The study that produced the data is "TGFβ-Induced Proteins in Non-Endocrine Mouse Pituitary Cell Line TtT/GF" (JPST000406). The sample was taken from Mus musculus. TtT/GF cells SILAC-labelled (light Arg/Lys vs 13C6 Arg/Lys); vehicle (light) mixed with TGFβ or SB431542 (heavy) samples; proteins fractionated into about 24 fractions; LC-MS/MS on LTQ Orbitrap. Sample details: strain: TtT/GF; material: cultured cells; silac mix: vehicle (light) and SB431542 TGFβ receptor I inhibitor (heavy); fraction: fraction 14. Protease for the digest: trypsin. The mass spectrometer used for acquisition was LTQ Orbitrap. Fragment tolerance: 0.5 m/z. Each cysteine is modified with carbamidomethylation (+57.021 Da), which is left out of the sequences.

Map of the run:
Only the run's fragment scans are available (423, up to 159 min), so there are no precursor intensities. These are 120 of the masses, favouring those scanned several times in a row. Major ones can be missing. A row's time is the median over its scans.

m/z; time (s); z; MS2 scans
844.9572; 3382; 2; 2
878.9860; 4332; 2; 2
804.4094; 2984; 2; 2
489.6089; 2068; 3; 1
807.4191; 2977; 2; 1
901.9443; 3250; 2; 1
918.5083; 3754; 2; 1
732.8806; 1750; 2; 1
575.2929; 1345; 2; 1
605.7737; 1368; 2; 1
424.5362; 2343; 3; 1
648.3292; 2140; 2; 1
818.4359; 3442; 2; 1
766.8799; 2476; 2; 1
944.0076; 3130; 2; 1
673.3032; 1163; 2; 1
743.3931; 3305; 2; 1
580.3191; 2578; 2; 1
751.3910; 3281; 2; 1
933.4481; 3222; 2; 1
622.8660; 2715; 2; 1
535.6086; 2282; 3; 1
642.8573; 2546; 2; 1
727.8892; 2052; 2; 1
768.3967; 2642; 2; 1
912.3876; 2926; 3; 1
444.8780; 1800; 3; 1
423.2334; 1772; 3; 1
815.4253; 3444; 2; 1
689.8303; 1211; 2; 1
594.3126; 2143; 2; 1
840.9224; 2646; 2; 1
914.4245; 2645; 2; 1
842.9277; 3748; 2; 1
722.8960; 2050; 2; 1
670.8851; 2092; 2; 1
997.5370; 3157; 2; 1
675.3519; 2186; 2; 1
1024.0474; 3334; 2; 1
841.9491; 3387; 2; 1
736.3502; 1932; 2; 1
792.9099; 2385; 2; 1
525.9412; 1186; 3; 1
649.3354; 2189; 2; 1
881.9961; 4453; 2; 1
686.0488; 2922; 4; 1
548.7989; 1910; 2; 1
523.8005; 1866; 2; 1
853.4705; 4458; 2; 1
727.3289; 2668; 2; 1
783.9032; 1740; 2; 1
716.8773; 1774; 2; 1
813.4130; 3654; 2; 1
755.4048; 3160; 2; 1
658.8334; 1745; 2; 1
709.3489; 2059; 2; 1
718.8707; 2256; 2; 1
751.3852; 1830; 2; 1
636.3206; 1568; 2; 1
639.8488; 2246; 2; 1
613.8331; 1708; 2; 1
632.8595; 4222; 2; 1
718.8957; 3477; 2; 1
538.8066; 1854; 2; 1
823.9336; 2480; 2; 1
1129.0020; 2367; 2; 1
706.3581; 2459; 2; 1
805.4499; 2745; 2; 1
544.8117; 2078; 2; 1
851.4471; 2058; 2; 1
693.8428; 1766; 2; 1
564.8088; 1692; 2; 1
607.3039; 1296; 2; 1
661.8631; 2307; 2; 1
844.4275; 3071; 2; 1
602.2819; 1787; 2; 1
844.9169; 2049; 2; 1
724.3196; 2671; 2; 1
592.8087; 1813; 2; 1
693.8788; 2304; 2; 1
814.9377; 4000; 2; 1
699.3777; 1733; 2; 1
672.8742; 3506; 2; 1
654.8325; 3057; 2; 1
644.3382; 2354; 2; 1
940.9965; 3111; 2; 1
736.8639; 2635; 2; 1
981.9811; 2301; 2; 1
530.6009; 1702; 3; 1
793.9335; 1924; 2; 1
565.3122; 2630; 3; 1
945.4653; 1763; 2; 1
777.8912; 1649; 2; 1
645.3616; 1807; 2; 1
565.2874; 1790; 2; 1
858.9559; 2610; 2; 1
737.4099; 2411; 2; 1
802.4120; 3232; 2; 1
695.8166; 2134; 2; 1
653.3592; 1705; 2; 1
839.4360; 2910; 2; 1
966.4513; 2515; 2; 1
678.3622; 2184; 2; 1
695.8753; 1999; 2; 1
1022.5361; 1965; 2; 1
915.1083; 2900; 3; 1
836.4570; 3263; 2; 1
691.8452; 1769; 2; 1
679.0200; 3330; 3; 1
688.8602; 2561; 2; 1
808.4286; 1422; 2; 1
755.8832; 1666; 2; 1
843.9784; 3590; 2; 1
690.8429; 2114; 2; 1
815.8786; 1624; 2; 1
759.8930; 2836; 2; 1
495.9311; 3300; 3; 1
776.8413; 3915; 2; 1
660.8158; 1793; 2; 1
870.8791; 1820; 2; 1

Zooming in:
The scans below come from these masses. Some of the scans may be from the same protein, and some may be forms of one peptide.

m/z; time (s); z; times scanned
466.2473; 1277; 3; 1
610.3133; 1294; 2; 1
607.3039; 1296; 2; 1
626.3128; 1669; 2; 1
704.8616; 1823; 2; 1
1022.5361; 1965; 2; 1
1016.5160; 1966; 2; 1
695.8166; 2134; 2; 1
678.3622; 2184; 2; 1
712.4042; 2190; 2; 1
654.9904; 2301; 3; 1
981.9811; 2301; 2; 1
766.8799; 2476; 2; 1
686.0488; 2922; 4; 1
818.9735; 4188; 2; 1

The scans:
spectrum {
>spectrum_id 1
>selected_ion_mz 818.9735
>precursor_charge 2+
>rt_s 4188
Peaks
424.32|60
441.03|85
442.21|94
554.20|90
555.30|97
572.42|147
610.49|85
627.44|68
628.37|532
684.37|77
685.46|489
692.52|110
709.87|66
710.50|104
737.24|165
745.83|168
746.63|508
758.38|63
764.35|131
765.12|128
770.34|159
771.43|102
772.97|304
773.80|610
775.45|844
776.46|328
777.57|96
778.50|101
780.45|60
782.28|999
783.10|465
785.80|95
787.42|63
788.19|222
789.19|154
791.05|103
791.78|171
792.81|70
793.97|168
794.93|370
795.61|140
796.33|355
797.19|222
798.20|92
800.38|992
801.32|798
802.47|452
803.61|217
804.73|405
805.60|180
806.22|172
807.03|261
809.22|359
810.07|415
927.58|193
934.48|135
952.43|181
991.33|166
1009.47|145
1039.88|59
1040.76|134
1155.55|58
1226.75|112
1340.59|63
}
Fragment assignments: y6 628.37 | y7 685.46 | y9 927.58 | y10 1040.76 | y12 1226.75 | b7 710.50 | b9 952.43 | b10 1009.47 | b13 1340.59 | b7-H2O 692.52 | b9-H2O 934.48 | precursor-H2O^2 810.07
Possible peptides:
1. TPLVSVLLEGPPHSGK(+6.02), 0.55
2. something else, 0.45
Source protein: Vesicle-fusing ATPase (Nsf, P46460), if the peptide is right

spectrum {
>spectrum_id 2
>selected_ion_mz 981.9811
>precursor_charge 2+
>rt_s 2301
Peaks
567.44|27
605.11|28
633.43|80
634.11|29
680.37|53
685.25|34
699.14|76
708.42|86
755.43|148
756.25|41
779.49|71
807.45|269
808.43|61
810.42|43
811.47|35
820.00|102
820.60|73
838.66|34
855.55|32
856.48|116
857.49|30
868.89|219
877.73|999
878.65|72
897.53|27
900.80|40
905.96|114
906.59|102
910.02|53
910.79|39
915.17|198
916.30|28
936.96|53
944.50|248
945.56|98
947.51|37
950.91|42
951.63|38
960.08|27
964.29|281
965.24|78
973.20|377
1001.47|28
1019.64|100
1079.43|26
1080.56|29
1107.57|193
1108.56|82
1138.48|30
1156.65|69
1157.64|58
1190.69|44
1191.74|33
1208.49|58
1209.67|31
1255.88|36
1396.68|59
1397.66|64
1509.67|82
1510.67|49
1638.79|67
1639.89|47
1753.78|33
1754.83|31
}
Fragment assignments: y5 567.44 | y7 755.43 | y8 856.48 | y9 1019.64 | y10 1156.65 | b6 708.42 | b7 807.45 | b8 944.50 | b9 1107.57 | b10 1208.49 | b11^2 633.43 | b12 1396.68 | b13 1509.67 | b14 1638.79 | b14^2 820.00 | b15 1753.78 | b15^2 877.73 | b16^2 905.96 | y9-H2O 1001.47 | y10-H2O 1138.48 | b10-H2O 1190.69 | a7 779.49 | precursor-H2O^2 973.20 | y7 M+1 756.25 | y8 M+1 857.49 | b8 M+1 945.56 | b9 M+1 1108.56 | y10 M+1 1157.64 | b10 M+1 1209.67 | b12 M+1 1397.66 | b13 M+1 1510.67 | b14 M+1 1639.89 | b15 M+1 1754.83
Possible peptides:
1. R(+6.02)GQTCVVHYTGMLEDGK(+6.02), 0.99
Source protein: Peptidyl-prolyl cis-trans isomerase FKBP1A (Fkbp1a, P26883)

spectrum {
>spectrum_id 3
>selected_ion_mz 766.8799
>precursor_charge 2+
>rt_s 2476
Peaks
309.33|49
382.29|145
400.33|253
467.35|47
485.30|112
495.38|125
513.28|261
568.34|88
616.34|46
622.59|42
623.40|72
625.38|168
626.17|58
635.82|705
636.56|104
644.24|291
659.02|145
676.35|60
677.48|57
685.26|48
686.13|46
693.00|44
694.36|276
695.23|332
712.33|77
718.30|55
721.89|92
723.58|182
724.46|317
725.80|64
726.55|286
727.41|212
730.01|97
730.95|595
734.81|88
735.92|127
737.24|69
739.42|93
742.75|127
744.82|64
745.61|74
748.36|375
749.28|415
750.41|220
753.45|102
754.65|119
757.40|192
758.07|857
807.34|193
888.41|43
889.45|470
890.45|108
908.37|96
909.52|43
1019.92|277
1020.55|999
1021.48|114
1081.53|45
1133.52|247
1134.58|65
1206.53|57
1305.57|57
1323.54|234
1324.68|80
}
Fragment assignments: y3 309.33 | y6 568.34 | y7 625.38 | y8 726.55 | y9 889.45 | y10 1020.55 | y11 1133.52 | y12^2 635.82 | b4 513.28 | b5 644.24 | b6 807.34 | b7 908.37 | b12 1323.54 | b3-H2O 382.29 | b4-H2O 495.38 | b11-H2O 1206.53 | b12-H2O 1305.57 | a4 485.30 | a5 616.34 | precursor-H2O^2 758.07 | y9 M+1 890.45 | b7 M+1 909.52 | y10 M+1 1021.48 | y11 M+1 1134.58 | b12 M+1 1324.68
Possible peptides:
1. FDHIMYTGSTAVGK(+6.02), 0.99
Source protein: Aldehyde dehydrogenase, dimeric NADP-preferring (Aldh3a1, P47739)

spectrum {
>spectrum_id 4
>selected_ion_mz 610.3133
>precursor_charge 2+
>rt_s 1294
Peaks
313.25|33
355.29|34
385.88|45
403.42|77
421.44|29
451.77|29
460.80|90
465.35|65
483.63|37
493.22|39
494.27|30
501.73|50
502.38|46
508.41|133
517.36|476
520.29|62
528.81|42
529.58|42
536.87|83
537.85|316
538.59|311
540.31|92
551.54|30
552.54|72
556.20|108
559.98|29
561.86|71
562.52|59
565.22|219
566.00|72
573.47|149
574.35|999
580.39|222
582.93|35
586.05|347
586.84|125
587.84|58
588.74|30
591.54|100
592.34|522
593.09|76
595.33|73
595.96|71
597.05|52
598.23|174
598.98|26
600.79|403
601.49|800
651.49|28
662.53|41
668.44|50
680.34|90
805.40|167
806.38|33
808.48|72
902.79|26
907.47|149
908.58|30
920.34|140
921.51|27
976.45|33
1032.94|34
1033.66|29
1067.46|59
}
Fragment assignments: y2 313.25 | y5 540.31 | y6 668.44 | y7 805.40 | y8 920.34 | y8^2 460.80 | y9 1033.66 | y9^2 517.36 | b6 680.34 | b8 808.48 | b9 907.47 | b10 1067.46 | y4-H2O 465.35 | y9-H2O^2 508.41 | precursor-H2O^2 601.49 | y7 M+1 806.38 | b9 M+1 908.58 | y8 M+1 921.51
Possible peptides:
1. SVIDHQGAVCK(+6.02), 0.99
Source protein: DNA polymerase delta catalytic subunit (Pold1, P52431)

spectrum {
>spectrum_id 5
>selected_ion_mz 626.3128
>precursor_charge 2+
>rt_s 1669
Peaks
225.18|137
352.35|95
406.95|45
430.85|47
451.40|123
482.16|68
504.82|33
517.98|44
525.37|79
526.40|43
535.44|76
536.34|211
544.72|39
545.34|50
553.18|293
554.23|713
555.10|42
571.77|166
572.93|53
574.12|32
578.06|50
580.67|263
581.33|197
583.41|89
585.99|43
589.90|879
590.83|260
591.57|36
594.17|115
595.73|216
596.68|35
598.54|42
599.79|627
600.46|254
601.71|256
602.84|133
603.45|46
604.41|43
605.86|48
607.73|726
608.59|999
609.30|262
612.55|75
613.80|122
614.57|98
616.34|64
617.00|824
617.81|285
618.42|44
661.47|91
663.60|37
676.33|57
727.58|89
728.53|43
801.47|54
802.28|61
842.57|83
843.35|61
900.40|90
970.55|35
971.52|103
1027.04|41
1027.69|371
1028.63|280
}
Fragment assignments: y3 352.35 | y4 451.40 | y6 727.58 | y7 842.57 | y8 970.55 | y9 1027.69 | b2 225.18 | b5 525.37 | b7 801.47 | b8 900.40 | b10^2 536.34 | precursor-H2O^2 617.00 | y6 M+1 728.53 | y9 M+1 1028.63
Possible peptides:
1. SHGQDYLVGNR(+6.02), 0.99
Source protein: Glutathione S-transferase A1 (Gsta1, P13745) (or a close relative)

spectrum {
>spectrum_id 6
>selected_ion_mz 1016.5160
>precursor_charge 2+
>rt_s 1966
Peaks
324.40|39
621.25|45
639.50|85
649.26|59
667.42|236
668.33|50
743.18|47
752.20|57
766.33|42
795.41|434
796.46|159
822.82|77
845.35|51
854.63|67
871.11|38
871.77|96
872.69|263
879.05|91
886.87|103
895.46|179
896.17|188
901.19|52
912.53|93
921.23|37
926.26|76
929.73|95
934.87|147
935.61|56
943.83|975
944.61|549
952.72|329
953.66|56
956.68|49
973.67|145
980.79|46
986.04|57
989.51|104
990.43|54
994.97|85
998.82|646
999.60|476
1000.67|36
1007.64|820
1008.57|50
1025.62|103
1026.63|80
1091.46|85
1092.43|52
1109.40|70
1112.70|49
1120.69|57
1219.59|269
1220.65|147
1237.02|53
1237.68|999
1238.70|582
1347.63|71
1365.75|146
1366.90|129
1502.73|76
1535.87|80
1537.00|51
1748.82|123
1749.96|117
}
Fragment assignments: y8 912.53 | y9 1025.62 | y11 1237.68 | y12 1365.75 | y13 1502.73 | y13^2 752.20 | b5 667.42 | b6 795.41 | b9 1120.69 | b13 1535.87 | b15 1748.82 | b16^2 943.83 | y11-H2O 1219.59 | b5-H2O 649.26 | b8-H2O 989.51 | a5 639.50 | y8-NH3 or y15^2 895.46 | b5 M+1 668.33 | b6 M+1 796.46 | y9 M+1 1026.63 | y11 M+1 1238.70 | y12 M+1 1366.90 | b13 M+1 1537.00 | b15 M+1 1749.96
Possible peptides:
1. IETWHKPDLGTQENVHK, 0.99
Source protein: Phosphatidylinositol transfer protein alpha isoform (Pitpna, P53810)

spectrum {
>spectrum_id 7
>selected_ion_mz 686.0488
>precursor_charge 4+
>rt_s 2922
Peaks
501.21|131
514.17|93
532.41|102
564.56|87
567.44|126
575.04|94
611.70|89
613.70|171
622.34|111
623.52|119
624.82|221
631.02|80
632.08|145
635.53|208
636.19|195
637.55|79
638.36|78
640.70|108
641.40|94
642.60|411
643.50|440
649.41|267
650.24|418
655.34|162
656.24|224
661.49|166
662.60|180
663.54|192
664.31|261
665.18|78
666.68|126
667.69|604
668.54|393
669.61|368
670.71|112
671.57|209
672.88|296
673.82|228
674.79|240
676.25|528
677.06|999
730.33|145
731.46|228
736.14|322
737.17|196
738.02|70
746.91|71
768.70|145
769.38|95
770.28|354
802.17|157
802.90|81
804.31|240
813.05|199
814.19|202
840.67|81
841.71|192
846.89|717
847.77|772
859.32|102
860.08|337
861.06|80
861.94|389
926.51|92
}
Fragment assignments: y6 676.25 | b20^2 649.41 | b25^2 847.77
Possible peptides:
1. AAGAAGGGGGEGGGGGGGAANPAGGDSAVAGDEER, 0.60
2. something else, 0.40
Source protein: Potassium voltage-gated channel subfamily KQT member 3 (Kcnq3, Q8K3F6), if the peptide is right

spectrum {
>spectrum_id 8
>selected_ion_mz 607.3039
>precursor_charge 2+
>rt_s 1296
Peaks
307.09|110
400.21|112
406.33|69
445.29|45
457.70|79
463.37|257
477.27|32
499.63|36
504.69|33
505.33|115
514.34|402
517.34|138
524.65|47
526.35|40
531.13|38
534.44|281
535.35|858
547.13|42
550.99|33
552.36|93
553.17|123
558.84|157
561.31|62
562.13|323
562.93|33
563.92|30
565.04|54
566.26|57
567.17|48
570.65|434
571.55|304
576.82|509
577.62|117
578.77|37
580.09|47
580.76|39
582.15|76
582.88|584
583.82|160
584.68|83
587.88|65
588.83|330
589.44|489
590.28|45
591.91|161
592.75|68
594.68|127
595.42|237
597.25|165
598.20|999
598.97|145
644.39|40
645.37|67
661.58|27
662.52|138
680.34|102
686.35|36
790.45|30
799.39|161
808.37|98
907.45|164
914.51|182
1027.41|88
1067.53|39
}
Compared with scan 4, the neutral mass is about 6.02 Da lighter. Recurring here: that scan's b6, b8, b9 and b10. Shifted by that mass, divided by the ion's charge: that scan's y2 to 307.09, y7 to 799.39, y8 to 914.51, y9 to 1027.41, y9^2 to 514.34.
Fragment assignments: y2 307.09 | y3 406.33 | y4 477.27 | y7 799.39 | y7^2 400.21 | y8 914.51 | y9 1027.41 | y9^2 514.34 | b5 552.36 | b6 680.34 | b8 808.37 | b9 907.45 | b10 1067.53 | y5-NH3 517.34 | y6-H2O 644.39 | y6-NH3 645.37 | b8-H2O 790.45 | y5 or b5-H2O 534.44 | y6 or b6-H2O 662.52 | precursor-H2O^2 598.20
Possible peptides:
1. SVIDHQGAVCK, 0.99
Source protein: DNA polymerase delta catalytic subunit (Pold1, P52431)

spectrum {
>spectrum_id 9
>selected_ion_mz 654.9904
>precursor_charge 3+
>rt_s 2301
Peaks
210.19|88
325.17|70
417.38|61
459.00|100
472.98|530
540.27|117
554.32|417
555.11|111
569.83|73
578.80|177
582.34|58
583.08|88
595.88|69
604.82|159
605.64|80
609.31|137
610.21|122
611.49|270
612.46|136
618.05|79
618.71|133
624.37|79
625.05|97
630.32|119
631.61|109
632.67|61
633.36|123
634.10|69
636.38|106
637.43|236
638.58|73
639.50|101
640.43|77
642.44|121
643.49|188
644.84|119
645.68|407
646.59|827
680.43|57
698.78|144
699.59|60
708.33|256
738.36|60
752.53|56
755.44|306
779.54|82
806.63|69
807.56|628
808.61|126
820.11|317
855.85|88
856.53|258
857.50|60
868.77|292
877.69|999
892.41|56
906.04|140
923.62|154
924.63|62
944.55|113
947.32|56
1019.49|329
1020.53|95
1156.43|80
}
Same neutral mass as scan 2, at another charge and at about the same time. The peaks in common include scan 2's b11^2, b14^2, b15^2, b16^2, y7, y8, y9 and y10.
Fragment assignments: y2 210.19 | y3 325.17 | y7 755.44 | y8 856.53 | y9 1019.49 | y10 1156.43 | y10^2 578.80 | y15^3 582.34 | b5 609.31 | b6 708.33 | b7 807.56 | b8 944.55 | b8^2 472.98 | b9^2 554.32 | b10^2 604.82 | b11^2 633.36 | b12^2 698.78 | b14^2 820.11 | b15^2 877.69 | b16^2 906.04 | y7-NH3 738.36 | y10-H2O^2 569.83 | b10-H2O^2 595.88 | b11-H2O^2 624.37 | a7 779.54 | y8 M+1 857.50 | y9 M+1 1020.53
Possible peptides:
1. R(+6.02)GQTCVVHYTGMLEDGK(+6.02), 0.99
Source protein: Peptidyl-prolyl cis-trans isomerase FKBP1A (Fkbp1a, P26883)

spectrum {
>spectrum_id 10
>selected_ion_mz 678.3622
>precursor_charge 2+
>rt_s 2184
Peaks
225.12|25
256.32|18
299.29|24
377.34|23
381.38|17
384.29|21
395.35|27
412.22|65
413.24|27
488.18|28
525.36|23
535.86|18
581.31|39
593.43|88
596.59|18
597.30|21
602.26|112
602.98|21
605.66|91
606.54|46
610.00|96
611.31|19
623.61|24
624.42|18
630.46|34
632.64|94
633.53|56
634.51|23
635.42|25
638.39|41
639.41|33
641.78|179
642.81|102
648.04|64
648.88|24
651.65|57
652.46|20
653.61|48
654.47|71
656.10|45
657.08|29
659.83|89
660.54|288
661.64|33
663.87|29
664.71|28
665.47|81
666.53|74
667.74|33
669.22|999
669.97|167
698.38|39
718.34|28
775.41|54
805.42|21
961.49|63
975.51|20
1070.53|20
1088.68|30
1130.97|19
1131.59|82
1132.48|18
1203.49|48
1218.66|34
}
Fragment assignments: y6 638.39 | y7 775.41 | y8 961.49 | y10 1131.59 | y11 1218.66 | y11^2 610.00 | b2 225.12 | b4 395.35 | b5 581.31 | b6 718.34 | b7 805.42 | b9 975.51 | b10 1088.68 | b11 1203.49 | b11^2 602.26 | b4-H2O 377.34 | b10-H2O 1070.53 | b11-H2O^2 593.43 | precursor-H2O^2 669.22 | y10 M+1 1132.48
Possible peptides:
1. HSGLWHSGLIDK(+6.02), 0.99
Source protein: Torsin-1B (Tor1b, Q9ER41)

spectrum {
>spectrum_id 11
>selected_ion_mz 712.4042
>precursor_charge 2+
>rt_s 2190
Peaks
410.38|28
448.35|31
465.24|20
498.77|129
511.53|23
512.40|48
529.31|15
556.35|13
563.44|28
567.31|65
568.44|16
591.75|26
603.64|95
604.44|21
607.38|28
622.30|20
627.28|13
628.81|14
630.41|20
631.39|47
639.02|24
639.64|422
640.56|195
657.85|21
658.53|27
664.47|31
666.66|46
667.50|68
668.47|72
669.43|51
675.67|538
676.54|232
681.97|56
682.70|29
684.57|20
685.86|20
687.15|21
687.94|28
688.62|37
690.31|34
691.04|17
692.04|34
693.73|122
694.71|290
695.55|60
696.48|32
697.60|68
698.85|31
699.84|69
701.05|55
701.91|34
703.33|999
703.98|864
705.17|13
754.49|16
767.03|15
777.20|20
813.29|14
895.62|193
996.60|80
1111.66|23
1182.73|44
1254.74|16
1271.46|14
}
Fragment assignments: y5 465.24 | y9 895.62 | y10 996.60 | y10^2 498.77 | y11 1111.66 | y12 1182.73 | b5 529.31 | y13-H2O^2 639.64 | b4-H2O 410.38 | b5-NH3 512.40 | precursor-H2O^2 703.33
Possible peptides:
1. QIADTPPHVAAGLK(+6.02), 0.99
Source protein: Splicing factor 45 (Rbm17, Q8JZX4)

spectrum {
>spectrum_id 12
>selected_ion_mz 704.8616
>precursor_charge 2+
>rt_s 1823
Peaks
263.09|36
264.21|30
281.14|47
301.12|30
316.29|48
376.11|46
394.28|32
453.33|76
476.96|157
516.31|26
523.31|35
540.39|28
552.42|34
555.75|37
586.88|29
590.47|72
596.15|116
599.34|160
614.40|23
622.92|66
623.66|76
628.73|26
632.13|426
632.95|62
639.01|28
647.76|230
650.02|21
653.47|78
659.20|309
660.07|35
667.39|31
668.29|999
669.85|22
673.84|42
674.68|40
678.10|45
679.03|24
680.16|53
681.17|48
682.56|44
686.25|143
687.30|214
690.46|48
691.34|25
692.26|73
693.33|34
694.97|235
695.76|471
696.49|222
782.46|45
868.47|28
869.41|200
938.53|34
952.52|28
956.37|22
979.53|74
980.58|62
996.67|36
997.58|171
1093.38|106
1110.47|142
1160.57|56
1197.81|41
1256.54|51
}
Fragment assignments: y2 316.29 | y3 453.33 | y4 552.42 | y5 653.47 | y6 782.46 | y7 869.41 | y8 997.58 | y9 1110.47 | y11^2 647.76 | b5 540.39 | b9 956.37 | b10 1093.38 | b11 1256.54 | y8-H2O 979.53 | b3-H2O 281.14 | b4-H2O 394.28 | b5-NH3 523.31 | b9-H2O 938.53 | y10^2 or a6 599.34 | precursor-H2O^2 695.76
Possible peptides:
1. NPSLQSETVHYK(+6.02), 0.99
Source protein: E3 ubiquitin-protein ligase MGRN1 (Mgrn1, Q9D074)

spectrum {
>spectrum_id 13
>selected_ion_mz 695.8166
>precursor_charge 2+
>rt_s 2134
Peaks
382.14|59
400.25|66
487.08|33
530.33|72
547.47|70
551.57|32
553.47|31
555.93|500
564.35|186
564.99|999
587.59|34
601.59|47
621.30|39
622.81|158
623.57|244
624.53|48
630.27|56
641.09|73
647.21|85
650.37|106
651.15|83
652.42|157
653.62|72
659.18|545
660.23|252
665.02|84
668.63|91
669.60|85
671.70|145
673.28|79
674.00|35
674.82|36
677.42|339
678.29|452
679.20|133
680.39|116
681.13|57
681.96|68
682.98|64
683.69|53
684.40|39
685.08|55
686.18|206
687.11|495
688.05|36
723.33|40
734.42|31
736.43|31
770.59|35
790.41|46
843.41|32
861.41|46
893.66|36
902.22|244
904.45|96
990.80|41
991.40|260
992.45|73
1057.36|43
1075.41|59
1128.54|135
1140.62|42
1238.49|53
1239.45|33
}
Fragment assignments: y4 530.33 | y5 659.18 | y6 790.41 | y7 904.45 | y8 991.40 | y9 1128.54 | y9^2 564.99 | y10^2 630.27 | b3 400.25 | b4 487.08 | b7 861.41 | b9 1075.41 | b10 1238.49 | y9-H2O^2 555.93 | b3-H2O 382.14 | b9-H2O 1057.36 | precursor-H2O^2 687.11 | y5 M+1 660.23 | y8 M+1 992.45 | b10 M+1 1239.45
Possible peptides:
1. MMHSNMETLYK(+6.02), 0.99
Source protein: Protein diaphanous homolog 1 (Diaph1, O08808)

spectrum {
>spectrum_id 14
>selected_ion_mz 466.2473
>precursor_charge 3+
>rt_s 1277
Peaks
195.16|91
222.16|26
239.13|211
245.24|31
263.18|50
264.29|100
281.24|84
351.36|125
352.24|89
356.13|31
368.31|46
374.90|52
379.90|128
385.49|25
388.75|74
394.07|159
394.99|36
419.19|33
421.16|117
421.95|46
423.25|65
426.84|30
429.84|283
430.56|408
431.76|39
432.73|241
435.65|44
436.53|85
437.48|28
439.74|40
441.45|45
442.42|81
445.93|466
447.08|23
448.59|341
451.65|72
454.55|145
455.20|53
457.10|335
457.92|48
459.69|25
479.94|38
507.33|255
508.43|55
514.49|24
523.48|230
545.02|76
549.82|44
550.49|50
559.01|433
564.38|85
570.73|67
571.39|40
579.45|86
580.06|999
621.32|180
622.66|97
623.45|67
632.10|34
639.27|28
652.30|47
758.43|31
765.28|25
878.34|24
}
Fragment assignments: y2 281.24 | y4 507.33 | y5 621.32 | y7^2 423.25 | y8^2 479.94 | y9^2 523.48 | y10^2 580.06 | y11^3 432.73 | b2 239.13 | b7^2 388.75 | b8^2 445.93 | b10^2 559.01 | b11^2 622.66 | y2-H2O 263.18 | y2-NH3 264.29 | b4-H2O 421.16 | y6^2 or b7-H2O^2 379.90 | y4 M+1 508.43
Possible peptides:
1. THLSLSHNPEQK(+6.02), 0.99
Source protein: C-1-tetrahydrofolate synthase, cytoplasmic (Mthfd1, Q922D8)

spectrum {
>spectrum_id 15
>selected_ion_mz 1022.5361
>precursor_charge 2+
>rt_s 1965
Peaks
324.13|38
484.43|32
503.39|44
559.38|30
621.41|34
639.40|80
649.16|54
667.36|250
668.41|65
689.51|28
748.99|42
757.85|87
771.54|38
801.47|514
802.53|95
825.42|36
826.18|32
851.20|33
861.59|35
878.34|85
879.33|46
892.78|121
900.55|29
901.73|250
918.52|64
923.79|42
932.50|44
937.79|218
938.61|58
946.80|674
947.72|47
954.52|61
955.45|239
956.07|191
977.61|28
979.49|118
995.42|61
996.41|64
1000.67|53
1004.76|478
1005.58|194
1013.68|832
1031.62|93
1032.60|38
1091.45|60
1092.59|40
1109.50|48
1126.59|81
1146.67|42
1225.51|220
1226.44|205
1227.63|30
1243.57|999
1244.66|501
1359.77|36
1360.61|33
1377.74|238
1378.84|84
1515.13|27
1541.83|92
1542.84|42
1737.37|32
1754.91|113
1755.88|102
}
Relative to scan 6, this peptide measures about 12.04 Da heavier. Shared peaks include scan 6's b5. Shifted by that mass, divided by the ion's charge: scan 6's y12 to 1377.74, y13^2 to 757.85.
Fragment assignments: y4 503.39 | y7 861.59 | y8 918.52 | y9 1031.62 | y10 1146.67 | y11 1243.57 | y12 1377.74 | y12^2 689.51 | y13^2 757.85 | y14^2 851.20 | y15^2 901.73 | b5 667.36 | b6 801.47 | b9 1126.59 | b13 1541.83 | b15 1754.91 | b16^2 946.80 | y8-H2O 900.55 | y12-H2O 1359.77 | y13-H2O^2 748.99 | y15-H2O^2 892.78 | b8-H2O 995.42 | a5 639.40 | precursor-H2O^2 1013.68 | b5 M+1 668.41 | b6 M+1 802.53 | y9 M+1 1032.60 | y11 M+1 1244.66 | y12-H2O M+1 1360.61 | y12 M+1 1378.84 | b13 M+1 1542.84 | b15 M+1 1755.88
Possible peptides:
1. IETWHK(+6.02)PDLGTQENVHK(+6.02), 0.99
Source protein: Phosphatidylinositol transfer protein alpha isoform (Pitpna, P53810)

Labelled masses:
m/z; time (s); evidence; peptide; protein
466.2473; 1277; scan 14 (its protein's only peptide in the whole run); THLSLSHNPEQK(+6.02); Mthfd1 (rests on one peptide)
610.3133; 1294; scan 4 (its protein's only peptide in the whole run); SVIDHQGAVCK(+6.02); Pold1 (rests on one peptide)
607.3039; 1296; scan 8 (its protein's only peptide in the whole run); SVIDHQGAVCK; Pold1 (rests on one peptide)
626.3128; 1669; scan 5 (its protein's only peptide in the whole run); SHGQDYLVGNR(+6.02); Gsta1 (or a close relative) (rests on one peptide)
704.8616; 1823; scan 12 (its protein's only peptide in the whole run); NPSLQSETVHYK(+6.02); Mgrn1 (rests on one peptide)
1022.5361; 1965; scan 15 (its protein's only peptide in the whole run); IETWHK(+6.02)PDLGTQENVHK(+6.02); Pitpna (rests on one peptide)
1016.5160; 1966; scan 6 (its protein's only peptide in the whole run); IETWHKPDLGTQENVHK; Pitpna (rests on one peptide)
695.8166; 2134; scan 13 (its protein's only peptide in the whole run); MMHSNMETLYK(+6.02); Diaph1 (rests on one peptide)
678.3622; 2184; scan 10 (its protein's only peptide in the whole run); HSGLWHSGLIDK(+6.02); Tor1b (rests on one peptide)
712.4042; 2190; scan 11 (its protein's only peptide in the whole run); QIADTPPHVAAGLK(+6.02); Rbm17 (rests on one peptide)
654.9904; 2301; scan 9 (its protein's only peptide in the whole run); R(+6.02)GQTCVVHYTGMLEDGK(+6.02); Fkbp1a (rests on one peptide)
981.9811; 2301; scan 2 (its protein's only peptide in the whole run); R(+6.02)GQTCVVHYTGMLEDGK(+6.02); Fkbp1a (rests on one peptide)
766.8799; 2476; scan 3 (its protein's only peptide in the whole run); FDHIMYTGSTAVGK(+6.02); Aldh3a1 (rests on one peptide)
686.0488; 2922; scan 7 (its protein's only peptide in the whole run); AAGAAGGGGGEGGGGGGGAANPAGGDSAVAGDEER (uncertain); Kcnq3, if the peptide is right (rests on one peptide)
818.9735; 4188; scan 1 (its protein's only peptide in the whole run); TPLVSVLLEGPPHSGK(+6.02) (uncertain); Nsf, if the peptide is right (rests on one peptide)